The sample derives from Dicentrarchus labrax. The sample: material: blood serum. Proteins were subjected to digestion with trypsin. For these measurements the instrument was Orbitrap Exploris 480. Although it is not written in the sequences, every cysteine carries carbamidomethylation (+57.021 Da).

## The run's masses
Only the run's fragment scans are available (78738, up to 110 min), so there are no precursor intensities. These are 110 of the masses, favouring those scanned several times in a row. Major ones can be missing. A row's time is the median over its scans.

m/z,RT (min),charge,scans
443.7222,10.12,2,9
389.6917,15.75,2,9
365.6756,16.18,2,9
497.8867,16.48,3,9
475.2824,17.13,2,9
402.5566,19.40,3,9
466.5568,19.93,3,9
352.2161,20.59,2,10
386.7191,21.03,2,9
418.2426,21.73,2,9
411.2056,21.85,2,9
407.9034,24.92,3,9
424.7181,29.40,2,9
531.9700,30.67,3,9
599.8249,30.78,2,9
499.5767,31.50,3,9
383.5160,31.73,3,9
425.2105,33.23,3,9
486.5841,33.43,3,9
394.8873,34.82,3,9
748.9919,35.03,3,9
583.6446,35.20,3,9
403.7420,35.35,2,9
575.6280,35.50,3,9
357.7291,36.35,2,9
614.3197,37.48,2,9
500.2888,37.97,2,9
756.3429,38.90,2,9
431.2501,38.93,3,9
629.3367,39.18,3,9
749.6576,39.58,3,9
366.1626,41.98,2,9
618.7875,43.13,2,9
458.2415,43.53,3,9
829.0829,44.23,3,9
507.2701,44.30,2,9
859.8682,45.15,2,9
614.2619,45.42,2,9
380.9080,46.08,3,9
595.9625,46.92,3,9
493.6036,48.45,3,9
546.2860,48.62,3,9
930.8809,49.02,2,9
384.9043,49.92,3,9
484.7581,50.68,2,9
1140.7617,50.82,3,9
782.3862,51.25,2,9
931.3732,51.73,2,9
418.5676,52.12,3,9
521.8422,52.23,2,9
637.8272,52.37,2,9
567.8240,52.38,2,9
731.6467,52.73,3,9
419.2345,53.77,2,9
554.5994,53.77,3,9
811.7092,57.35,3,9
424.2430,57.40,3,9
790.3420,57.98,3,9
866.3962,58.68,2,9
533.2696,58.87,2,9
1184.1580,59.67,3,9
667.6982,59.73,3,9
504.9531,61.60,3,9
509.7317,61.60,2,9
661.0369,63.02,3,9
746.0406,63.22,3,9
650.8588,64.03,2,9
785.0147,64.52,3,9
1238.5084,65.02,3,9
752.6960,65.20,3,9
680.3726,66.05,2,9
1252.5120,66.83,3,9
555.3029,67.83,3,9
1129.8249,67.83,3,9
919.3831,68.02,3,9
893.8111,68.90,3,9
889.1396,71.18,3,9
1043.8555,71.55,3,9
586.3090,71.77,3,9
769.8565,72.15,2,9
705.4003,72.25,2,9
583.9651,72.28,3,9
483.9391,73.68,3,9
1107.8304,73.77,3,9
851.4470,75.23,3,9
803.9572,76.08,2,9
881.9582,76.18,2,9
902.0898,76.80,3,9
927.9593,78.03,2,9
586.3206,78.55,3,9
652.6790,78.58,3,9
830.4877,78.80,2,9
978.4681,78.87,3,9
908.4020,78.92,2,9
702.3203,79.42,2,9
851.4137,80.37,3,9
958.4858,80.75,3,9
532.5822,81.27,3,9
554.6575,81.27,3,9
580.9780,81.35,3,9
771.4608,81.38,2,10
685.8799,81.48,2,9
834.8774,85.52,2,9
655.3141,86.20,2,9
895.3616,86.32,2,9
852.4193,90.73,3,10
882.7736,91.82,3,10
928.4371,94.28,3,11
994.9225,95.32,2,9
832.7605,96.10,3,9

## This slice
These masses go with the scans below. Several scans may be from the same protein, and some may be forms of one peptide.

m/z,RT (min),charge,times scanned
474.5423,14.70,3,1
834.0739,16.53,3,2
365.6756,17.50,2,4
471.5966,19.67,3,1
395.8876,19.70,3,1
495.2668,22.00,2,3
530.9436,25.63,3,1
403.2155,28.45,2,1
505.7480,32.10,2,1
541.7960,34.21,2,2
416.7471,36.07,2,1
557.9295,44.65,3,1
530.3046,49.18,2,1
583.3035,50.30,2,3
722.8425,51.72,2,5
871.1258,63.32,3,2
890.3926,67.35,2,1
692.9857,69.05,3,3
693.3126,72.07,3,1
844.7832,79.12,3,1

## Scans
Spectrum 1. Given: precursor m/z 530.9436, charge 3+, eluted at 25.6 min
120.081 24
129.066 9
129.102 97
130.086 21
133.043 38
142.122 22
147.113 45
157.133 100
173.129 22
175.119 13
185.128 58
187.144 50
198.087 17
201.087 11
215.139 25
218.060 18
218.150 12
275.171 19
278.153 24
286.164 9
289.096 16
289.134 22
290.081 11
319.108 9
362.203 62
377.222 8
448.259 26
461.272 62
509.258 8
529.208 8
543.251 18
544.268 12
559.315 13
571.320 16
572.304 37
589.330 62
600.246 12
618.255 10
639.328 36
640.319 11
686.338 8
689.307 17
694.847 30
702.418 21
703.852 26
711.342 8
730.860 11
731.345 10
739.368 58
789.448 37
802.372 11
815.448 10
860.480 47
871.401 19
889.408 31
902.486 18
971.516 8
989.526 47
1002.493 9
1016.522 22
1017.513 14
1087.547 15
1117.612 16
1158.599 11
Peptide matches: {"LAECKEASIQVSGAK": 0.99}
Marked peaks:
120.081 24 ?
129.066 9 internal-GA
129.102 97 y1-H2O
130.086 21 y1-NH3
133.043 38 imm. C(cam)
142.122 22 ?
147.113 45 y1
157.133 100 a2
173.129 22 ?
175.119 13 ?
185.128 58 b2
187.144 50 ?
198.087 17 ?
201.087 11 internal-AE
215.139 25 ?
218.060 18 ?
218.150 12 y2
275.171 19 y3
278.153 24 ?
286.164 9 y6-H2O++
289.096 16 ?
289.134 22 internal-CK
290.081 11 internal-EC
319.108 9 ?
362.203 62 y4
377.222 8 ?
448.259 26 ?
461.272 62 y5
509.258 8 ?
529.208 8 ?
543.251 18 ?
544.268 12 ?
559.315 13 y11++
571.320 16 y6-H2O
572.304 37 y6-NH3
589.330 62 y6
600.246 12 ?
618.255 10 ?
639.328 36 y12++
640.319 11 ?
686.338 8 ?
689.307 17 ?
694.847 30 y13-H2O++
702.418 21 y7
703.852 26 y13++
711.342 8 ?
730.860 11 y14-NH3++
731.345 10 b6
739.368 58 y14++
789.448 37 y8
802.372 11 b7
815.448 10 ?
860.480 47 y9
871.401 19 b8-H2O
889.408 31 b8
902.486 18 ?
971.516 8 y10-H2O
989.526 47 y10
1002.493 9 b9
1016.522 22 ?
1017.513 14 ?
1087.547 15 ?
1117.612 16 y11
1158.599 11 ?

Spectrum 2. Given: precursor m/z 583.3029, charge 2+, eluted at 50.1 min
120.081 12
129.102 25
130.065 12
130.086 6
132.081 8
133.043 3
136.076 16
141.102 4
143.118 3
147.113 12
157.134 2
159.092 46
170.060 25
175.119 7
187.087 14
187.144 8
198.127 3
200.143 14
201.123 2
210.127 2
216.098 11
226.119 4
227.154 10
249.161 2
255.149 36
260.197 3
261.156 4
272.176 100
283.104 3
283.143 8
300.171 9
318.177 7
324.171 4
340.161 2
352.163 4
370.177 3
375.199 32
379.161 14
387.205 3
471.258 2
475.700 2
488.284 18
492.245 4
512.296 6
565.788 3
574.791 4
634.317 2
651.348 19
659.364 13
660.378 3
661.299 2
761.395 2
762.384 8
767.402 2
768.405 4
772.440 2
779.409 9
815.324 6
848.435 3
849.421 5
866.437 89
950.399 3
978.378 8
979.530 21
Peptide matches: {"WISQYIGGNK": 0.99}
Marked peaks:
120.081 12 ?
129.102 25 y1-H2O
130.065 12 ?
130.086 6 y1-NH3
132.081 8 ?
133.043 3 ?
136.076 16 imm. Y
141.102 4 ?
143.118 3 ?
147.113 12 y1
157.134 2 ?
159.092 46 imm. W
170.060 25 ?
175.119 7 ?
187.087 14 ?
187.144 8 ?
198.127 3 ?
200.143 14 ?
201.123 2 internal-IS
210.127 2 ?
216.098 11 internal-SQ
226.119 4 ?
227.154 10 ?
249.161 2 ?
255.149 36 ?
260.197 3 ?
261.156 4 y2
272.176 100 a2
283.104 3 ?
283.143 8 ?
300.171 9 b2
318.177 7 y3
324.171 4 ?
340.161 2 ?
352.163 4 ?
370.177 3 ?
375.199 32 y4
379.161 14 internal-SQY
387.205 3 b3
471.258 2 y5-NH3
475.700 2 ?
488.284 18 y5
492.245 4 internal-ISQY
512.296 6 ?
565.788 3 ?
574.791 4 parent-NH3++
634.317 2 y6-NH3
651.348 19 y6
659.364 13 ?
660.378 3 ?
661.299 2 b5-NH3
761.395 2 ?
762.384 8 y7-NH3
767.402 2 ?
768.405 4 ?
772.440 2 ?
779.409 9 y7
815.324 6 ?
848.435 3 b7
849.421 5 y8-NH3
866.437 89 y8
950.399 3 ?
978.378 8 ?
979.530 21 y9

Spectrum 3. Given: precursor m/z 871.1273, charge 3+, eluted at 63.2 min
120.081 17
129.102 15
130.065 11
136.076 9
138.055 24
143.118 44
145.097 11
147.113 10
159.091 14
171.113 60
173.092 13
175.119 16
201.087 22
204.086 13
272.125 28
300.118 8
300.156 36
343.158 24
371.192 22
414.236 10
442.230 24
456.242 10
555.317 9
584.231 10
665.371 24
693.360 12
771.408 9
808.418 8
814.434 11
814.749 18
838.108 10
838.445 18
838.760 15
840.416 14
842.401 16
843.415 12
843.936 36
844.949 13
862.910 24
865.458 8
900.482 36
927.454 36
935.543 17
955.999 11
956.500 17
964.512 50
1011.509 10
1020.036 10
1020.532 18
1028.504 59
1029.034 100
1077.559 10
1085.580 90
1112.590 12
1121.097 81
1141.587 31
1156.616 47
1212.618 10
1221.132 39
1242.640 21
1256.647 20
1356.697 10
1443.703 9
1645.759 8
Peptide matches: {"VAEAALEQINQDRTHGYILSLNR": 0.75}
Marked peaks:
120.081 17 ?
129.102 15 ?
130.065 11 ?
136.076 9 imm. Y
138.055 24 ?
143.118 44 a2
145.097 11 ?
147.113 10 ?
159.091 14 ?
171.113 60 b2
173.092 13 internal-AE-CO
175.119 16 y1
201.087 22 internal-AE
204.086 13 ?
272.125 28 internal-AEA
300.118 8 ?
300.156 36 b3
343.158 24 ?
371.192 22 b4
414.236 10 a5
442.230 24 b5
456.242 10 ?
555.317 9 b6
584.231 10 ?
665.371 24 y11++
693.360 12 ?
771.408 9 y20+++
808.418 8 ?
814.434 11 ?
814.749 18 ?
838.108 10 y22+++
838.445 18 y22+++ iso1
838.760 15 ?
840.416 14 ?
842.401 16 ?
843.415 12 ?
843.936 36 y14++
844.949 13 ?
862.910 24 ?
865.458 8 parent-NH3+++
900.482 36 y15++
927.454 36 ?
935.543 17 y8
955.999 11 y16-NH3++
956.500 17 y16-NH3++ iso1
964.512 50 y16++
1011.509 10 ?
1020.036 10 y17-H2O++
1020.532 18 y17-NH3++
1028.504 59 ?
1029.034 100 y17++
1077.559 10 ?
1085.580 90 y18++
1112.590 12 y19-NH3++
1121.097 81 y19++
1141.587 31 ?
1156.616 47 y20++
1212.618 10 y21-NH3++
1221.132 39 y21++
1242.640 21 ?
1256.647 20 y22++
1356.697 10 ?
1443.703 9 ?
1645.759 8 ?

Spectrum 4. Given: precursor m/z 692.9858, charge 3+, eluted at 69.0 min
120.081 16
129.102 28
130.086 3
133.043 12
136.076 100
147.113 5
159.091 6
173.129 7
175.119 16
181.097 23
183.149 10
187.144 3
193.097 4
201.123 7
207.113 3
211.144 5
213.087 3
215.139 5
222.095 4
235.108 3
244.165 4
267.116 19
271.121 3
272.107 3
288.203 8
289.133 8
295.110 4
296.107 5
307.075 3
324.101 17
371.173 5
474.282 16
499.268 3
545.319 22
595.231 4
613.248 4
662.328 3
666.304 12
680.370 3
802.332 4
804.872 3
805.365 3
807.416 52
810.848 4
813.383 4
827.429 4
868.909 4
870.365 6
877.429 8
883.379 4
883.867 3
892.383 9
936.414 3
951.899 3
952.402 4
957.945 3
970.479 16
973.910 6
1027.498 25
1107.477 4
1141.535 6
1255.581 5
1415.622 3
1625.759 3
Peptide matches: {"YCKPLCNNGYDFAWLR": 0.99}
Marked peaks:
120.081 16 imm. F
129.102 28 ?
130.086 3 ?
133.043 12 imm. C(cam)
136.076 100 imm. Y
147.113 5 ?
159.091 6 imm. W
173.129 7 ?
175.119 16 y1
181.097 23 ?
183.149 10 internal-PL-CO
187.144 3 ?
193.097 4 ?
201.123 7 ?
207.113 3 ?
211.144 5 internal-PL
213.087 3 ?
215.139 5 ?
222.095 4 ?
235.108 3 ?
244.165 4 ?
267.116 19 ?
271.121 3 ?
272.107 3 ?
288.203 8 y2
289.133 8 internal-CK
295.110 4 ?
296.107 5 a2
307.075 3 ?
324.101 17 b2
371.173 5 internal-PLC
474.282 16 y3
499.268 3 internal-CKPL
545.319 22 y4
595.231 4 ?
613.248 4 ?
662.328 3 b5
666.304 12 ?
680.370 3 ?
802.332 4 b13++
804.872 3 y13-NH3++
805.365 3 ?
807.416 52 y6
810.848 4 ?
813.383 4 y13++
827.429 4 ?
868.909 4 y14-NH3++
870.365 6 ?
877.429 8 y14++
883.379 4 ?
883.867 3 ?
892.383 9 ?
936.414 3 b7
951.899 3 ?
952.402 4 ?
957.945 3 ?
970.479 16 y7
973.910 6 ?
1027.498 25 y8
1107.477 4 b9
1141.535 6 y9
1255.581 5 y10
1415.622 3 y11
1625.759 3 y13

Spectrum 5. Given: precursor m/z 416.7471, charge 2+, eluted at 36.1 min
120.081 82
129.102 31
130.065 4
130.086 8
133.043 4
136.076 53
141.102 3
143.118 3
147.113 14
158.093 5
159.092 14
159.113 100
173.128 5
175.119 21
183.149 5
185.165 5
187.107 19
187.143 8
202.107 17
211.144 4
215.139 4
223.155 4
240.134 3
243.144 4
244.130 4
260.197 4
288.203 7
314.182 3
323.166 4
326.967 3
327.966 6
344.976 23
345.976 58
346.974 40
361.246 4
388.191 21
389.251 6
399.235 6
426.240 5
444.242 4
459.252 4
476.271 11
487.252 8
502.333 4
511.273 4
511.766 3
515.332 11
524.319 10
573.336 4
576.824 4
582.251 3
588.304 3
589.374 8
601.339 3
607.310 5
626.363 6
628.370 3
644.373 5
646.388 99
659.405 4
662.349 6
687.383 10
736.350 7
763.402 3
Peptide matches: {"SVGSLLTR": 0.95}
Marked peaks:
120.081 82 ?
129.102 31 ?
130.065 4 ?
130.086 8 ?
133.043 4 ?
136.076 53 ?
141.102 3 ?
143.118 3 ?
147.113 14 ?
158.093 5 y1-NH3
159.092 14 ?
159.113 100 a2
173.128 5 ?
175.119 21 y1
183.149 5 ?
185.165 5 ?
187.107 19 b2
187.143 8 ?
202.107 17 ?
211.144 4 ?
215.139 4 ?
223.155 4 ?
240.134 3 ?
243.144 4 ?
244.130 4 b3
260.197 4 ?
288.203 7 ?
314.182 3 ?
323.166 4 ?
326.967 3 ?
327.966 6 ?
344.976 23 ?
345.976 58 ?
346.974 40 ?
361.246 4 ?
388.191 21 ?
389.251 6 y3
399.235 6 ?
426.240 5 b5-H2O
444.242 4 b5
459.252 4 ?
476.271 11 ?
487.252 8 ?
502.333 4 y4
511.273 4 ?
511.766 3 ?
515.332 11 ?
524.319 10 ?
573.336 4 ?
576.824 4 ?
582.251 3 ?
588.304 3 ?
589.374 8 y5
601.339 3 ?
607.310 5 ?
626.363 6 ?
628.370 3 y6-H2O
644.373 5 ?
646.388 99 y6
659.405 4 ?
662.349 6 ?
687.383 10 ?
736.350 7 ?
763.402 3 ?
Further peaks fit a co-eluting peptide: KLDSYEVQLR [z=3] - y2 (288.203), y4 (515.332), b5 (607.310), y5 (644.373), b6 (736.350)

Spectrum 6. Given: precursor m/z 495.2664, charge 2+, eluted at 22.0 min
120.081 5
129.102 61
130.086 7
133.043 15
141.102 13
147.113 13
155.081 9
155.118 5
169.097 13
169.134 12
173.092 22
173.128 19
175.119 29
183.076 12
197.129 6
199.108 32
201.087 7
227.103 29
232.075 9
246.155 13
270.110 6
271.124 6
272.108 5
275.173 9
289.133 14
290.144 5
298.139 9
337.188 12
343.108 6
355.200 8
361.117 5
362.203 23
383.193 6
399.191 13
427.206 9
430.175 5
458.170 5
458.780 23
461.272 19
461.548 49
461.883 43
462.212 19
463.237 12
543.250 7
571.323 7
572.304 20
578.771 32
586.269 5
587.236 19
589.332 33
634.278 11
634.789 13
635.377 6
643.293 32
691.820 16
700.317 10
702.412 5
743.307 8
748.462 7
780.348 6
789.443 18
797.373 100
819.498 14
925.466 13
Compared with scan 1, the neutral mass is about 601.29 Da lighter. Recurring here: that scan's y1, y3, y4, y5, y6, y7 and y8. Shifted by that mass: that scan's b7 to 201.087 (b2 here).
Peptide matches: {"EASIQVSGAK": 0.99}
Marked peaks:
120.081 5 ?
129.102 61 y1-H2O
130.086 7 y1-NH3
133.043 15 ?
141.102 13 ?
147.113 13 y1
155.081 9 ?
155.118 5 ?
169.097 13 ?
169.134 12 ?
173.092 22 a2
173.128 19 ?
175.119 29 ?
183.076 12 b2-H2O
197.129 6 ?
199.108 32 ?
201.087 7 b2
227.103 29 ?
232.075 9 ?
246.155 13 ?
270.110 6 b3-H2O
271.124 6 ?
272.108 5 ?
275.173 9 y3
289.133 14 ?
290.144 5 ?
298.139 9 ?
337.188 12 ?
343.108 6 ?
355.200 8 ?
361.117 5 ?
362.203 23 y4
383.193 6 b4-H2O
399.191 13 ?
427.206 9 ?
430.175 5 ?
458.170 5 ?
458.780 23 ?
461.272 19 y5
461.548 49 ?
461.883 43 ?
462.212 19 ?
463.237 12 ?
543.250 7 ?
571.323 7 y6-H2O
572.304 20 y6-NH3
578.771 32 ?
586.269 5 ?
587.236 19 ?
589.332 33 y6
634.278 11 ?
634.789 13 ?
635.377 6 ?
643.293 32 ?
691.820 16 ?
700.317 10 ?
702.412 5 y7
743.307 8 ?
748.462 7 ?
780.348 6 ?
789.443 18 y8
797.373 100 ?
819.498 14 ?
925.466 13 ?

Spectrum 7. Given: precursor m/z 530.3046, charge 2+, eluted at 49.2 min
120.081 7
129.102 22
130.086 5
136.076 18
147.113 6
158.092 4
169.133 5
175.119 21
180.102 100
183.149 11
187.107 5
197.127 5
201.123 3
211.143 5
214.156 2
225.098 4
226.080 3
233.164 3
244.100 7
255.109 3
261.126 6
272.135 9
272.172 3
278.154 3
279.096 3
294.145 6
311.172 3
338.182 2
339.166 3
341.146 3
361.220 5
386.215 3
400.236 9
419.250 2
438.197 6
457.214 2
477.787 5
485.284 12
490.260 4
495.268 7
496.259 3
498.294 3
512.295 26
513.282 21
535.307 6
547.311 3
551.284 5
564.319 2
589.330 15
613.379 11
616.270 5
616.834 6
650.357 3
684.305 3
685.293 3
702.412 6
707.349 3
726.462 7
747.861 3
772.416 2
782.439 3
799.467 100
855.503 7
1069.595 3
Peptide matches: unidentified

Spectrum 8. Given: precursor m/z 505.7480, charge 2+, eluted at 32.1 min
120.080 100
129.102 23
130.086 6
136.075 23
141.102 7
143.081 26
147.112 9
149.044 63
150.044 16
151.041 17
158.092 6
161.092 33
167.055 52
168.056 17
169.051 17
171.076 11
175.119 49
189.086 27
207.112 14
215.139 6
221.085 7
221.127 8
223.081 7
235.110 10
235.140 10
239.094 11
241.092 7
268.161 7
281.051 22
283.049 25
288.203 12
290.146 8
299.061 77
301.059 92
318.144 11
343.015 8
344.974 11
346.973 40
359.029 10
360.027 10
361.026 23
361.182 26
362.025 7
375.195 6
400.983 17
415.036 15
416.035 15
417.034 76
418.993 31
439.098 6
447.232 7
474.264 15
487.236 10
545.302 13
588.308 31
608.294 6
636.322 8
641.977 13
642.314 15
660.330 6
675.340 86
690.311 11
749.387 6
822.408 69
Peptide matches: {"STFSNIADR": 0.99}
Marked peaks:
120.080 100 imm. F
129.102 23 ?
130.086 6 ?
136.075 23 ?
141.102 7 ?
143.081 26 ?
147.112 9 ?
149.044 63 ?
150.044 16 ?
151.041 17 ?
158.092 6 y1-NH3
161.092 33 a2
167.055 52 ?
168.056 17 ?
169.051 17 ?
171.076 11 b2-H2O
175.119 49 y1
189.086 27 b2
207.112 14 ?
215.139 6 ?
221.085 7 ?
221.127 8 ?
223.081 7 ?
235.110 10 ?
235.140 10 ?
239.094 11 ?
241.092 7 ?
268.161 7 ?
281.051 22 ?
283.049 25 ?
288.203 12 ?
290.146 8 y2
299.061 77 ?
301.059 92 ?
318.144 11 b3-H2O
343.015 8 ?
344.974 11 ?
346.973 40 ?
359.029 10 ?
360.027 10 ?
361.026 23 ?
361.182 26 y3
362.025 7 ?
375.195 6 ?
400.983 17 ?
415.036 15 ?
416.035 15 ?
417.034 76 ?
418.993 31 ?
439.098 6 ?
447.232 7 ?
474.264 15 y4
487.236 10 ?
545.302 13 ?
588.308 31 y5
608.294 6 ?
636.322 8 ?
641.977 13 ?
642.314 15 ?
660.330 6 ?
675.340 86 y6
690.311 11 ?
749.387 6 ?
822.408 69 y7

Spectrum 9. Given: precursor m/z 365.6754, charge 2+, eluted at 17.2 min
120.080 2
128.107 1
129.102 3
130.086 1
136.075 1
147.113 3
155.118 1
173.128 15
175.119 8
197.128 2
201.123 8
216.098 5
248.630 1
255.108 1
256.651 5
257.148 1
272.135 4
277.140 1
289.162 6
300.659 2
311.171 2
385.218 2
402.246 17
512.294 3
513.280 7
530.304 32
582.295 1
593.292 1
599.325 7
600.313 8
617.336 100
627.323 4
Peptide matches: no peptide assigned

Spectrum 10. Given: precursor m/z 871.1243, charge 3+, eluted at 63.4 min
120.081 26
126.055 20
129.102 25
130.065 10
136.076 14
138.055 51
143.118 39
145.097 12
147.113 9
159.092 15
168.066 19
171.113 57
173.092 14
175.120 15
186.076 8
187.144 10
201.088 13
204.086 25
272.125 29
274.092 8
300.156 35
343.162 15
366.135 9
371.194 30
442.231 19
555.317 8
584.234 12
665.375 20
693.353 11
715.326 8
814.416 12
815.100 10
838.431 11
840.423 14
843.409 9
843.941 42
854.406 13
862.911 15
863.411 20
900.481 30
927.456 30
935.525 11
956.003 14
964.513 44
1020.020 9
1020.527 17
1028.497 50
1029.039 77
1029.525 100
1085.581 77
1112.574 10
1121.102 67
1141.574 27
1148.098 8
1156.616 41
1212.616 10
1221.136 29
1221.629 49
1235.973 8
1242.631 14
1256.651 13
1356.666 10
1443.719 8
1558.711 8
Peptide matches: {"VAEAALEQINQDRTHGYILSLNR": 0.75}
Marked peaks:
120.081 26 ?
126.055 20 ?
129.102 25 ?
130.065 10 ?
136.076 14 imm. Y
138.055 51 ?
143.118 39 a2
145.097 12 ?
147.113 9 ?
159.092 15 ?
168.066 19 ?
171.113 57 b2
173.092 14 internal-AE-CO
175.120 15 y1
186.076 8 ?
187.144 10 ?
201.088 13 internal-AE
204.086 25 ?
272.125 29 internal-AEA
274.092 8 ?
300.156 35 b3
343.162 15 internal-AEAA
366.135 9 ?
371.194 30 b4
442.231 19 b5
555.317 8 b6
584.234 12 ?
665.375 20 y11++
693.353 11 ?
715.326 8 ?
814.416 12 ?
815.100 10 ?
838.431 11 ?
840.423 14 ?
843.409 9 ?
843.941 42 y14++
854.406 13 ?
862.911 15 ?
863.411 20 ?
900.481 30 y15++
927.456 30 ?
935.525 11 y8
956.003 14 y16-NH3++
964.513 44 y16++
1020.020 9 y17-H2O++
1020.527 17 y17-NH3++
1028.497 50 ?
1029.039 77 y17++
1029.525 100 ?
1085.581 77 y18++
1112.574 10 y19-NH3++
1121.102 67 y19++
1141.574 27 ?
1148.098 8 y20-NH3++
1156.616 41 y20++
1212.616 10 y21-NH3++
1221.136 29 y21++
1221.629 49 y21++ iso1
1235.973 8 ?
1242.631 14 ?
1256.651 13 y22++
1356.666 10 ?
1443.719 8 ?
1558.711 8 ?

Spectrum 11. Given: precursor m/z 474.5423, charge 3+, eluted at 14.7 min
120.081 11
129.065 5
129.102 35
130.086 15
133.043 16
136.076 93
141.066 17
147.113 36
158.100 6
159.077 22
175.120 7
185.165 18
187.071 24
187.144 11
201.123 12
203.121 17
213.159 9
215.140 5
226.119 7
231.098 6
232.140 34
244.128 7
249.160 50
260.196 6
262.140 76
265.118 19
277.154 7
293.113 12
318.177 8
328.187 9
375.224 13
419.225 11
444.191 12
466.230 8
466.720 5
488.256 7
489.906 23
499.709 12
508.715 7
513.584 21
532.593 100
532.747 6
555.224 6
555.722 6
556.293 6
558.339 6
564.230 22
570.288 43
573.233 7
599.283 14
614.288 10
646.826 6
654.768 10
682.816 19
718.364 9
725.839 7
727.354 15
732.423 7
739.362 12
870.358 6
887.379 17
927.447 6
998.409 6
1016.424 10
Peptide matches: {"LYEECGNHTGNK": 0.99}
Marked peaks:
120.081 11 ?
129.065 5 ?
129.102 35 y1-H2O
130.086 15 y1-NH3
133.043 16 imm. C(cam)
136.076 93 imm. Y
141.066 17 ?
147.113 36 y1
158.100 6 ?
159.077 22 ?
175.120 7 ?
185.165 18 ?
187.071 24 ?
187.144 11 ?
201.123 12 ?
203.121 17 ?
213.159 9 ?
215.140 5 ?
226.119 7 ?
231.098 6 ?
232.140 34 ?
244.128 7 y2-NH3
249.160 50 a2
260.196 6 ?
262.140 76 ?
265.118 19 ?
277.154 7 b2
293.113 12 ?
318.177 8 y3
328.187 9 ?
375.224 13 ?
419.225 11 y4
444.191 12 y8++
466.230 8 ?
466.720 5 ?
488.256 7 ?
489.906 23 ?
499.709 12 y9-H2O++
508.715 7 y9++
513.584 21 ?
532.593 100 ?
532.747 6 ?
555.224 6 ?
555.722 6 ?
556.293 6 ?
558.339 6 ?
564.230 22 y10-H2O++
570.288 43 ?
573.233 7 y10++
599.283 14 ?
614.288 10 ?
646.826 6 ?
654.768 10 y11++
682.816 19 ?
718.364 9 ?
725.839 7 ?
727.354 15 y7
732.423 7 ?
739.362 12 ?
870.358 6 y8-NH3
887.379 17 y8
927.447 6 ?
998.409 6 y9-H2O
1016.424 10 y9

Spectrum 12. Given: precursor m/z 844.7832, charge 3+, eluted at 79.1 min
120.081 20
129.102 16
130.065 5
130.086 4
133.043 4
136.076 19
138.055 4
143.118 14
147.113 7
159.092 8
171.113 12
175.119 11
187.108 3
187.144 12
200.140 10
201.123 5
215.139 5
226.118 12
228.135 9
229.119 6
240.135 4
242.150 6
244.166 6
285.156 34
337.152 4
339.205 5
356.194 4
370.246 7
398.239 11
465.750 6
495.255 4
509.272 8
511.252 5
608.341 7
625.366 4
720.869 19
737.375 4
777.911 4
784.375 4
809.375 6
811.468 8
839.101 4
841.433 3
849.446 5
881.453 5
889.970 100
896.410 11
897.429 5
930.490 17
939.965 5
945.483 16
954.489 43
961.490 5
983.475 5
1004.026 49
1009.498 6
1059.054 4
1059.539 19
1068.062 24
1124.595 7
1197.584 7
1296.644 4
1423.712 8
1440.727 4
Peptide matches: {"GLNLQVEPQLPAGGLDGVREQWR": 0.90}
Marked peaks:
120.081 20 ?
129.102 16 ?
130.065 5 ?
130.086 4 ?
133.043 4 ?
136.076 19 ?
138.055 4 ?
143.118 14 a2
147.113 7 ?
159.092 8 imm. W
171.113 12 b2
175.119 11 y1
187.108 3 ?
187.144 12 ?
200.140 10 internal-LN-CO
201.123 5 internal-VE-CO
215.139 5 ?
226.118 12 internal-PQ
228.135 9 internal-LN
229.119 6 internal-VE
240.135 4 ?
242.150 6 internal-LQ
244.166 6 ?
285.156 34 b3
337.152 4 ?
339.205 5 internal-PQL
356.194 4 internal-NLQ
370.246 7 a4
398.239 11 b4
465.750 6 y7++
495.255 4 ?
509.272 8 b5-NH3
511.252 5 internal-PAGGLD
608.341 7 b6-NH3
625.366 4 b6
720.869 19 y13++
737.375 4 b7-NH3
777.911 4 ?
784.375 4 ?
809.375 6 ?
811.468 8 ?
839.101 4 parent-NH3+++
841.433 3 y15++
849.446 5 ?
881.453 5 y16-NH3++
889.970 100 y16++
896.410 11 ?
897.429 5 ?
930.490 17 y7
939.965 5 ?
945.483 16 y17-H2O++
954.489 43 y17++
961.490 5 ?
983.475 5 ?
1004.026 49 y18++
1009.498 6 ?
1059.054 4 y19-H2O++
1059.539 19 y19-NH3++
1068.062 24 y19++
1124.595 7 y20++
1197.584 7 ?
1296.644 4 ?
1423.712 8 y13-NH3
1440.727 4 y13

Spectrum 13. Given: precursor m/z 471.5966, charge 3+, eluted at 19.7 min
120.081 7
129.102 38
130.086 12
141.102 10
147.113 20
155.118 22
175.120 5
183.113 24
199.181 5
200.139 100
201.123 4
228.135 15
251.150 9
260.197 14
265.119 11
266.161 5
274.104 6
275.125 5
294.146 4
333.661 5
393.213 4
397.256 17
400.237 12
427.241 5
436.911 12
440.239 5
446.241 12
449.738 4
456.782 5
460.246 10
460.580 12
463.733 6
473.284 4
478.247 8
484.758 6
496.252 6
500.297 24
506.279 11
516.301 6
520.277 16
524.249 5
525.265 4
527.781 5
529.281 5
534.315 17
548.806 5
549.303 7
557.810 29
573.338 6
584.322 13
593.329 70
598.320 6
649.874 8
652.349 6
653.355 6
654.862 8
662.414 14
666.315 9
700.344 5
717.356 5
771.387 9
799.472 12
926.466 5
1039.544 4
Peptide matches: {"NLADSLHKHHLK": 0.99}
Marked peaks:
120.081 7 ?
129.102 38 y1-H2O
130.086 12 y1-NH3
141.102 10 ?
147.113 20 y1
155.118 22 ?
175.120 5 ?
183.113 24 internal-SL-H2O
199.181 5 ?
200.139 100 a2
201.123 4 internal-SL
228.135 15 b2
251.150 9 internal-LH
260.197 14 y2
265.119 11 ?
266.161 5 internal-HK
274.104 6 internal-ADS
275.125 5 internal-HH
294.146 4 ?
333.661 5 ?
393.213 4 ?
397.256 17 y3
400.237 12 y6++
427.241 5 ?
436.911 12 ?
440.239 5 b8++
446.241 12 ?
449.738 4 ?
456.782 5 y7++
460.246 10 ?
460.580 12 ?
463.733 6 ?
473.284 4 ?
478.247 8 ?
484.758 6 ?
496.252 6 ?
500.297 24 y8++
506.279 11 ?
516.301 6 y4-H2O
520.277 16 ?
524.249 5 ?
525.265 4 ?
527.781 5 ?
529.281 5 ?
534.315 17 y4
548.806 5 y9-H2O++
549.303 7 y9-H2O++ iso1
557.810 29 y9++
573.338 6 ?
584.322 13 y10-H2O++
593.329 70 y10++
598.320 6 ?
649.874 8 y11++
652.349 6 ?
653.355 6 ?
654.862 8 ?
662.414 14 y5
666.315 9 ?
700.344 5 ?
717.356 5 ?
771.387 9 ?
799.472 12 y6
926.466 5 ?
1039.544 4 ?

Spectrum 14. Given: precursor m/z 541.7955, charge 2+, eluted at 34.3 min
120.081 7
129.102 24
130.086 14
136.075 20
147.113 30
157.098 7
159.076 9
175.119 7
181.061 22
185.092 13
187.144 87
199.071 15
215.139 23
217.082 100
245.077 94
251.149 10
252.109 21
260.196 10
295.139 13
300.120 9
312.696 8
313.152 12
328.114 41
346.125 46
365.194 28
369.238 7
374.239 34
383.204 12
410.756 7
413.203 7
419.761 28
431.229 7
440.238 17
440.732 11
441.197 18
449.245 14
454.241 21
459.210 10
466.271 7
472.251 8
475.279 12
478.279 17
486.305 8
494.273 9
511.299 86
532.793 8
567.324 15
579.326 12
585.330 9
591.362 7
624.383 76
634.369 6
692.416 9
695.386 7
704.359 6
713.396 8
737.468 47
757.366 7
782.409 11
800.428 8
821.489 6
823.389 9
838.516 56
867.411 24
Peptide matches: {"DETLIHNLK": 0.99}
Marked peaks:
120.081 7 ?
129.102 24 y1-H2O
130.086 14 y1-NH3
136.075 20 ?
147.113 30 y1
157.098 7 ?
159.076 9 ?
175.119 7 ?
181.061 22 ?
185.092 13 ?
187.144 87 internal-TL-CO
199.071 15 ?
215.139 23 internal-TL
217.082 100 a2
245.077 94 b2
251.149 10 internal-IH
252.109 21 internal-HN
260.196 10 y2
295.139 13 ?
300.120 9 ?
312.696 8 y5++
313.152 12 ?
328.114 41 b3-H2O
346.125 46 b3
365.194 28 internal-IHN
369.238 7 y6++
374.239 34 y3
383.204 12 ?
410.756 7 y7-H2O++
413.203 7 ?
419.761 28 y7++
431.229 7 ?
440.238 17 ?
440.732 11 ?
441.197 18 b4-H2O
449.245 14 ?
454.241 21 ?
459.210 10 b4
466.271 7 ?
472.251 8 ?
475.279 12 y8-H2O++
478.279 17 internal-LIHN
486.305 8 ?
494.273 9 y4-NH3
511.299 86 y4
532.793 8 parent-H2O++
567.324 15 ?
579.326 12 ?
585.330 9 ?
591.362 7 ?
624.383 76 y5
634.369 6 ?
692.416 9 ?
695.386 7 ?
704.359 6 ?
713.396 8 ?
737.468 47 y6
757.366 7 ?
782.409 11 ?
800.428 8 ?
821.489 6 y7-NH3
823.389 9 b7
838.516 56 y7
867.411 24 ?

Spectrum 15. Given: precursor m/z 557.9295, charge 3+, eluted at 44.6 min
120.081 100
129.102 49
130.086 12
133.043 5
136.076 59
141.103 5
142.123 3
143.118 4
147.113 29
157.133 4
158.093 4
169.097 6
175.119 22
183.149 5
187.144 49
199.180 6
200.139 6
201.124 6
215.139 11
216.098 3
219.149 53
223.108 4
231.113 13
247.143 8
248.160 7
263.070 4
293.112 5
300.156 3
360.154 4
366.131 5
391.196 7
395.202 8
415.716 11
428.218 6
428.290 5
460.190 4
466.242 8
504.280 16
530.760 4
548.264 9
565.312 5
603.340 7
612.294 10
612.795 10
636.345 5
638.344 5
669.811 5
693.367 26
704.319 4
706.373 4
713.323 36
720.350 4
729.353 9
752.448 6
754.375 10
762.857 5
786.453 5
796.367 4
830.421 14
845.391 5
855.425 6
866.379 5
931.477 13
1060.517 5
Peptide matches: {"FVSDYETHGAGFSVR": 0.99}
Marked peaks:
120.081 100 imm. F
129.102 49 ?
130.086 12 ?
133.043 5 ?
136.076 59 imm. Y
141.103 5 ?
142.123 3 ?
143.118 4 ?
147.113 29 ?
157.133 4 ?
158.093 4 y1-NH3
169.097 6 ?
175.119 22 y1
183.149 5 ?
187.144 49 ?
199.180 6 ?
200.139 6 ?
201.124 6 ?
215.139 11 ?
216.098 3 ?
219.149 53 a2
223.108 4 ?
231.113 13 ?
247.143 8 b2
248.160 7 ?
263.070 4 ?
293.112 5 internal-YE
300.156 3 ?
360.154 4 ?
366.131 5 internal-SDY
391.196 7 internal-GFSV
395.202 8 ?
415.716 11 y8++
428.218 6 ?
428.290 5 ?
460.190 4 ?
466.242 8 y9++
504.280 16 ?
530.760 4 y10++
548.264 9 ?
565.312 5 y5
603.340 7 ?
612.294 10 y11++
612.795 10 y11++ iso1
636.345 5 y6
638.344 5 ?
669.811 5 y12++
693.367 26 y7
704.319 4 y13-H2O++
706.373 4 ?
713.323 36 y13++
720.350 4 ?
729.353 9 ?
752.448 6 ?
754.375 10 ?
762.857 5 y14++
786.453 5 ?
796.367 4 ?
830.421 14 y8
845.391 5 ?
855.425 6 ?
866.379 5 ?
931.477 13 y9
1060.517 5 y10

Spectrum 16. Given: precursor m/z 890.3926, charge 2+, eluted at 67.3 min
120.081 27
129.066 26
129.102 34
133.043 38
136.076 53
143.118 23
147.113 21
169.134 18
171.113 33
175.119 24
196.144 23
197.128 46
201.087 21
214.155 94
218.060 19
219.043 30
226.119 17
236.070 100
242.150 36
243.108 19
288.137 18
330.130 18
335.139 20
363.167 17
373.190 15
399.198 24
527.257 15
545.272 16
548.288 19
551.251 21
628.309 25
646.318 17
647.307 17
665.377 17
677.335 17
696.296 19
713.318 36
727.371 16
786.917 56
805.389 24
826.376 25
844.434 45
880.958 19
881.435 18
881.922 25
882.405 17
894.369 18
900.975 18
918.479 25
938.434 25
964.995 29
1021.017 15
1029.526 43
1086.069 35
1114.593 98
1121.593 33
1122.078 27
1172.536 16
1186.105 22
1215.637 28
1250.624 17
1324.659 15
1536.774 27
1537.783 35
Peptide matches: {"NQGVQGEPQYACLVCG": 0.99}
Marked peaks:
120.081 27 ?
129.066 26 ?
129.102 34 ?
133.043 38 imm. C(cam)
136.076 53 imm. Y
143.118 23 ?
147.113 21 ?
169.134 18 ?
171.113 33 ?
175.119 24 ?
196.144 23 ?
197.128 46 ?
201.087 21 ?
214.155 94 ?
218.060 19 y2-H2O
219.043 30 ?
226.119 17 ?
236.070 100 y2
242.150 36 ?
243.108 19 b2
288.137 18 ?
330.130 18 ?
335.139 20 y3
363.167 17 ?
373.190 15 ?
399.198 24 b4
527.257 15 b5
545.272 16 ?
548.288 19 ?
551.251 21 ?
628.309 25 ?
646.318 17 ?
647.307 17 ?
665.377 17 ?
677.335 17 ?
696.296 19 b7-NH3
713.318 36 b7
727.371 16 ?
786.917 56 ?
805.389 24 ?
826.376 25 ?
844.434 45 ?
880.958 19 ?
881.435 18 ?
881.922 25 ?
882.405 17 ?
894.369 18 ?
900.975 18 ?
918.479 25 ?
938.434 25 b9
964.995 29 ?
1021.017 15 ?
1029.526 43 ?
1086.069 35 ?
1114.593 98 ?
1121.593 33 ?
1122.078 27 ?
1172.536 16 b11
1186.105 22 ?
1215.637 28 ?
1250.624 17 ?
1324.659 15 ?
1536.774 27 ?
1537.783 35 ?
Further peaks fit a co-eluting peptide: QISSFTPVLQECIQK [z=2] - y1 (147.113), b2 (242.150), y4 (548.288), y6 (805.389), y9 (1114.593), y10 (1215.637), y13 (1536.774)

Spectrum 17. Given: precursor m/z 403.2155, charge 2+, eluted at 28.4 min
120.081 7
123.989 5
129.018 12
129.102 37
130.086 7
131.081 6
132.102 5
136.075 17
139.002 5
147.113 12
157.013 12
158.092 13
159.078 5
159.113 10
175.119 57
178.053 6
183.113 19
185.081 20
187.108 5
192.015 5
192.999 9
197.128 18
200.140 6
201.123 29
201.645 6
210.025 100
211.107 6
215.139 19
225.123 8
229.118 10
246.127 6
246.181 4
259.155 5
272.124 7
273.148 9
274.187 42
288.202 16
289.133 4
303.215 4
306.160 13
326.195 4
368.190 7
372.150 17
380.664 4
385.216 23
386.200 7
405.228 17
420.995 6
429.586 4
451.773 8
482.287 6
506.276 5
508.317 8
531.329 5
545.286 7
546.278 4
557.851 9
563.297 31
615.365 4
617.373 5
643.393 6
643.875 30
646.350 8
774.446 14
Peptide matches: {"ELGTVMR": 0.90}
Marked peaks:
120.081 7 ?
123.989 5 ?
129.018 12 ?
129.102 37 ?
130.086 7 ?
131.081 6 ?
132.102 5 ?
136.075 17 ?
139.002 5 ?
147.113 12 ?
157.013 12 ?
158.092 13 y1-NH3
159.078 5 ?
159.113 10 ?
175.119 57 y1
178.053 6 ?
183.113 19 ?
185.081 20 ?
187.108 5 ?
192.015 5 ?
192.999 9 ?
197.128 18 ?
200.140 6 ?
201.123 29 ?
201.645 6 ?
210.025 100 ?
211.107 6 ?
215.139 19 a2
225.123 8 b2-H2O
229.118 10 ?
246.127 6 ?
246.181 4 ?
259.155 5 ?
272.124 7 ?
273.148 9 y5-H2O++
274.187 42 ?
288.202 16 ?
289.133 4 y2-NH3
303.215 4 ?
306.160 13 y2
326.195 4 ?
368.190 7 ?
372.150 17 ?
380.664 4 ?
385.216 23 ?
386.200 7 ?
405.228 17 y3
420.995 6 ?
429.586 4 ?
451.773 8 ?
482.287 6 ?
506.276 5 y4
508.317 8 ?
531.329 5 ?
545.286 7 y5-H2O
546.278 4 ?
557.851 9 ?
563.297 31 y5
615.365 4 ?
617.373 5 ?
643.393 6 ?
643.875 30 ?
646.350 8 ?
774.446 14 ?

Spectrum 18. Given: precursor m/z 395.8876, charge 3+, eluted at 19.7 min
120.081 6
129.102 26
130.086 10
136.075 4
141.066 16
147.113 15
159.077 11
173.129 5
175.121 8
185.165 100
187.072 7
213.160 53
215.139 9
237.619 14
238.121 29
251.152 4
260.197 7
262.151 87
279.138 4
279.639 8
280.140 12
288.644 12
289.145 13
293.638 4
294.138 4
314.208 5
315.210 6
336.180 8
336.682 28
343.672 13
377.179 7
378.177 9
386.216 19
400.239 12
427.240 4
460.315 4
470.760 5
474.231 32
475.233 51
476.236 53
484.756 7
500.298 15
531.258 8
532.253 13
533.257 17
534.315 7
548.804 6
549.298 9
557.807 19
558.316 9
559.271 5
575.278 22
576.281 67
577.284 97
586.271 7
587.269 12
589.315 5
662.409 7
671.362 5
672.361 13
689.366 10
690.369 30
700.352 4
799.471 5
Compared with scan 13, the neutral mass is about 227.13 Da lighter. Recurring here: scan 13's y1, y2, y4, y5, y6, y6++, y8++ and y9++.
Peptide matches: {"ADSLHKHHLK": 0.90}
Marked peaks:
120.081 6 ?
129.102 26 y1-H2O
130.086 10 y1-NH3
136.075 4 ?
141.066 16 ?
147.113 15 y1
159.077 11 a2
173.129 5 ?
175.121 8 ?
185.165 100 ?
187.072 7 b2
213.160 53 ?
215.139 9 ?
237.619 14 ?
238.121 29 ?
251.152 4 ?
260.197 7 y2
262.151 87 ?
279.138 4 ?
279.639 8 ?
280.140 12 ?
288.644 12 ?
289.145 13 ?
293.638 4 ?
294.138 4 ?
314.208 5 ?
315.210 6 ?
336.180 8 ?
336.682 28 ?
343.672 13 ?
377.179 7 ?
378.177 9 ?
386.216 19 ?
400.239 12 y6++
427.240 4 ?
460.315 4 ?
470.760 5 ?
474.231 32 ?
475.233 51 ?
476.236 53 ?
484.756 7 ?
500.298 15 y8++
531.258 8 ?
532.253 13 ?
533.257 17 ?
534.315 7 y4
548.804 6 y9-H2O++
549.298 9 y9-NH3++
557.807 19 y9++
558.316 9 ?
559.271 5 ?
575.278 22 ?
576.281 67 ?
577.284 97 ?
586.271 7 ?
587.269 12 ?
589.315 5 ?
662.409 7 y5
671.362 5 ?
672.361 13 ?
689.366 10 ?
690.369 30 ?
700.352 4 ?
799.471 5 y6

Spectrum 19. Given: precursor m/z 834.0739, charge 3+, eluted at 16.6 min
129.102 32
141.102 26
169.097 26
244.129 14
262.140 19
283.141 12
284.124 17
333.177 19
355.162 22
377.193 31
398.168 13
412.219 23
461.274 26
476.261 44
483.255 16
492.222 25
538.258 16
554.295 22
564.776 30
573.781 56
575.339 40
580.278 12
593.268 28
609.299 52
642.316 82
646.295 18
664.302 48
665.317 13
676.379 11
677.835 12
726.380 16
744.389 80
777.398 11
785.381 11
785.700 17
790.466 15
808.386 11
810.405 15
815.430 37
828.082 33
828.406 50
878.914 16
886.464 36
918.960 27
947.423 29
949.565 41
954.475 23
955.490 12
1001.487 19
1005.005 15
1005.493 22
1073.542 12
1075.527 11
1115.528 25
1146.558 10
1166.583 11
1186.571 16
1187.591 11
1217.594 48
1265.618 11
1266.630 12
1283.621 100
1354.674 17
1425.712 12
Peptide matches: none found

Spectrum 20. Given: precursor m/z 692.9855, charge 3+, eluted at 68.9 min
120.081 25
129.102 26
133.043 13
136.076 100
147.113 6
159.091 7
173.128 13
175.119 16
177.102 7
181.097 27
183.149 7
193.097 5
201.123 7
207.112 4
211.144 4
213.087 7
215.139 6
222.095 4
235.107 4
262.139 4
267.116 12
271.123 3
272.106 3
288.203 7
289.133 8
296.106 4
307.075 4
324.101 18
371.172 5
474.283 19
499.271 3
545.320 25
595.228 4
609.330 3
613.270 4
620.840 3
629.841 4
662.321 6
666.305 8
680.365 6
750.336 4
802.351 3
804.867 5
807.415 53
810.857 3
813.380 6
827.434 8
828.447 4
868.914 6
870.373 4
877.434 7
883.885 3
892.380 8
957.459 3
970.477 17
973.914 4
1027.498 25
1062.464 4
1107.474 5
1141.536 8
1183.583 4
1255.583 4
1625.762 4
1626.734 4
The same precursor as scan 4 and at about the same time. The peaks in common include that scan's y6, y7, y8, y9, y10, y13, y13++ and y14++.
Peptide matches: {"YCKPLCNNGYDFAWLR": 0.99}
Marked peaks:
120.081 25 imm. F
129.102 26 ?
133.043 13 imm. C(cam)
136.076 100 imm. Y
147.113 6 ?
159.091 7 imm. W
173.128 13 ?
175.119 16 y1
177.102 7 ?
181.097 27 ?
183.149 7 internal-PL-CO
193.097 5 ?
201.123 7 ?
207.112 4 ?
211.144 4 internal-PL
213.087 7 ?
215.139 6 ?
222.095 4 ?
235.107 4 ?
262.139 4 ?
267.116 12 ?
271.123 3 ?
272.106 3 ?
288.203 7 y2
289.133 8 internal-CK
296.106 4 a2
307.075 4 ?
324.101 18 b2
371.172 5 internal-PLC
474.283 19 y3
499.271 3 internal-CKPL
545.320 25 y4
595.228 4 ?
609.330 3 ?
613.270 4 ?
620.840 3 ?
629.841 4 ?
662.321 6 ?
666.305 8 ?
680.365 6 ?
750.336 4 ?
802.351 3 ?
804.867 5 y13-NH3++
807.415 53 y6
810.857 3 ?
813.380 6 y13++
827.434 8 ?
828.447 4 ?
868.914 6 y14-NH3++
870.373 4 ?
877.434 7 y14++
883.885 3 ?
892.380 8 ?
957.459 3 ?
970.477 17 y7
973.914 4 ?
1027.498 25 y8
1062.464 4 ?
1107.474 5 b9
1141.536 8 y9
1183.583 4 ?
1255.583 4 y10
1625.762 4 y13
1626.734 4 ?

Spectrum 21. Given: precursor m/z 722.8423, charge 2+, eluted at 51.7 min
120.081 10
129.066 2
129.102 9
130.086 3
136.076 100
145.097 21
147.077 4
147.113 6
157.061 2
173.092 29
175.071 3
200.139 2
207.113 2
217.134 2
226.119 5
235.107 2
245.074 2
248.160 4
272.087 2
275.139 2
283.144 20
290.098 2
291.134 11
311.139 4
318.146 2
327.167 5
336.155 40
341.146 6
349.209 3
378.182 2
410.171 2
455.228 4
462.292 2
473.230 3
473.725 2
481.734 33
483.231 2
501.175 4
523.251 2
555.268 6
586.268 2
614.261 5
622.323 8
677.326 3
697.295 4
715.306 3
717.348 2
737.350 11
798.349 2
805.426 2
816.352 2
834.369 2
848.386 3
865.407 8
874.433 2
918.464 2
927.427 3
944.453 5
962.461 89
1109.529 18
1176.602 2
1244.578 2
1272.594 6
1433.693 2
Peptide matches: {"TAYFPQDCLTTK": 0.99}
Marked peaks:
120.081 10 imm. F
129.066 2 ?
129.102 9 y1-H2O
130.086 3 y1-NH3
136.076 100 imm. Y
145.097 21 a2
147.077 4 ?
147.113 6 y1
157.061 2 ?
173.092 29 b2
175.071 3 ?
200.139 2 ?
207.113 2 internal-AY-CO
217.134 2 ?
226.119 5 internal-PQ
235.107 2 internal-AY
245.074 2 ?
248.160 4 y2
272.087 2 ?
275.139 2 ?
283.144 20 internal-YF-CO
290.098 2 ?
291.134 11 ?
311.139 4 internal-YF
318.146 2 b3-H2O
327.167 5 ?
336.155 40 b3
341.146 6 internal-PQD
349.209 3 y3
378.182 2 ?
410.171 2 ?
455.228 4 ?
462.292 2 y4
473.230 3 ?
473.725 2 ?
481.734 33 y8++
483.231 2 ?
501.175 4 internal-PQDC
523.251 2 ?
555.268 6 y9++
586.268 2 ?
614.261 5 internal-PQDCL
622.323 8 y5
677.326 3 ?
697.295 4 ?
715.306 3 internal-PQDCLT
717.348 2 ?
737.350 11 y6
798.349 2 ?
805.426 2 ?
816.352 2 ?
834.369 2 ?
848.386 3 y7-NH3
865.407 8 y7
874.433 2 ?
918.464 2 ?
927.427 3 ?
944.453 5 y8-H2O
962.461 89 y8
1109.529 18 y9
1176.602 2 ?
1244.578 2 ?
1272.594 6 y10
1433.693 2 ?

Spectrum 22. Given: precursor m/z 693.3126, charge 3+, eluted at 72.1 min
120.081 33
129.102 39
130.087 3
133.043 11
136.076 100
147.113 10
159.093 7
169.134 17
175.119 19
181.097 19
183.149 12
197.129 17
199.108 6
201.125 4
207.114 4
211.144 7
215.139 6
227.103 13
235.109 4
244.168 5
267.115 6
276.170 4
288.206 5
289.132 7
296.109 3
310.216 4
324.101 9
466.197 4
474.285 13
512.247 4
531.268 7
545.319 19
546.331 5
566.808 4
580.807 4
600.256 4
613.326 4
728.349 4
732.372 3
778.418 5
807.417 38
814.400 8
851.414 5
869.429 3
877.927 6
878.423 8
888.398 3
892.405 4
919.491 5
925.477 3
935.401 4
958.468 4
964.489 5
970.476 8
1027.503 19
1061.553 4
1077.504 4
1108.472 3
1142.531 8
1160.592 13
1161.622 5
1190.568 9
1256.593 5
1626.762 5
Against scan 4, this peptide measures about 0.98 Da heavier. Shared peaks include scan 4's b2, y1, y2, y3, y4, y6, y7 and y8. Moved by the same mass, divided by the ion's charge: scan 4's b9 to 1108.472, y9 to 1142.531, y13 to 1626.762, y14++ to 877.927.
Peptide matches: {"YCKPLCNN(+0.98)GYDFAWLR": 0.98}
Marked peaks:
120.081 33 imm. F
129.102 39 ?
130.087 3 ?
133.043 11 imm. C(cam)
136.076 100 imm. Y
147.113 10 ?
159.093 7 imm. W
169.134 17 ?
175.119 19 y1
181.097 19 ?
183.149 12 internal-PL-CO
197.129 17 ?
199.108 6 ?
201.125 4 ?
207.114 4 ?
211.144 7 internal-PL
215.139 6 ?
227.103 13 ?
235.109 4 ?
244.168 5 ?
267.115 6 ?
276.170 4 ?
288.206 5 y2
289.132 7 internal-CK
296.109 3 a2
310.216 4 ?
324.101 9 b2
466.197 4 ?
474.285 13 y3
512.247 4 ?
531.268 7 ?
545.319 19 y4
546.331 5 ?
566.808 4 ?
580.807 4 ?
600.256 4 ?
613.326 4 ?
728.349 4 ?
732.372 3 ?
778.418 5 ?
807.417 38 y6
814.400 8 ?
851.414 5 ?
869.429 3 ?
877.927 6 y14++
878.423 8 y14++ iso1
888.398 3 ?
892.405 4 ?
919.491 5 ?
925.477 3 ?
935.401 4 ?
958.468 4 ?
964.489 5 ?
970.476 8 y7
1027.503 19 y8
1061.553 4 ?
1077.504 4 ?
1108.472 3 b9
1142.531 8 y9
1160.592 13 ?
1161.622 5 ?
1190.568 9 ?
1256.593 5 y10
1626.762 5 y13

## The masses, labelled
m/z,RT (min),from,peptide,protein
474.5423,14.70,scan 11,LYEECGNHTGNK,Si:ch1073-126c3.2 (A0A8P4G905)
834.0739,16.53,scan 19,unknown,-
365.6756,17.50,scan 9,unknown,-
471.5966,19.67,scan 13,NLADSLHKHHLK,Si:ch1073-126c3.2 (A0A8P4G905)
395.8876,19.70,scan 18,ADSLHKHHLK,Si:ch1073-126c3.2 (A0A8P4G905)
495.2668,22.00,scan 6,EASIQVSGAK,Si:ch1073-126c3.2 (A0A8P4G905)
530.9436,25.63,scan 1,LAECKEASIQVSGAK,Si:ch1073-126c3.2 (A0A8P4G905)
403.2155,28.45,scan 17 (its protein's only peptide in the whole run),ELGTVMR,calm2a (rests on one peptide)
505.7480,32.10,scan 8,STFSNIADR,gsdf
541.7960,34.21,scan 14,DETLIHNLK,Si:ch1073-126c3.2 (A0A8P4G905)
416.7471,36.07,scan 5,SVGSLLTR,Neuropilin (A0A8C4HSJ4)
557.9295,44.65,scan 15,FVSDYETHGAGFSVR,Neuropilin (A0A8C4HSJ4)
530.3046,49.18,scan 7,unknown,-
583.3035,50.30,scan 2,WISQYIGGNK,Si:ch1073-126c3.2 (A0A8P4G905)
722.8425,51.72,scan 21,TAYFPQDCLTTK,Si:ch1073-126c3.2 (A0A8P4G905)
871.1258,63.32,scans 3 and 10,VAEAALEQINQDRTHGYILSLNR (uncertain),-
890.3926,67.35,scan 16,NQGVQGEPQYACLVCG,Si:ch1073-126c3.2 (A0A8P4G905)
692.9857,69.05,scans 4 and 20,YCKPLCNNGYDFAWLR,Si:ch1073-126c3.2 (A0A8P4G905)
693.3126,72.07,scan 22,YCKPLCNN(+0.98)GYDFAWLR,Si:ch1073-126c3.2 (A0A8P4G905)
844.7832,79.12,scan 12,GLNLQVEPQLPAGGLDGVREQWR,gsdf

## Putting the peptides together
- Scans 1, 2, 4, 6, 11, 13, 14, 16, 18, 20, 21 and 22: 10 peptides of Si:ch1073-126c3.2 (si:ch1073-126c3.2, A0A8P4G905). These scans cover residues 20-28, 95-106, 137-152, 156-204 and 223-238 of its 238 residues.
- Scans 5 and 15: 2 peptides of Neuropilin (A0A8C4HSJ4). These scans cover residues 125-139 and 560-567 of its 925 residues.
- Scans 8 and 12: 2 peptides of TGF-beta family profile domain-containing protein (gsdf, A0A8C4GSW4). These scans cover residues 57-88 of its 217 residues.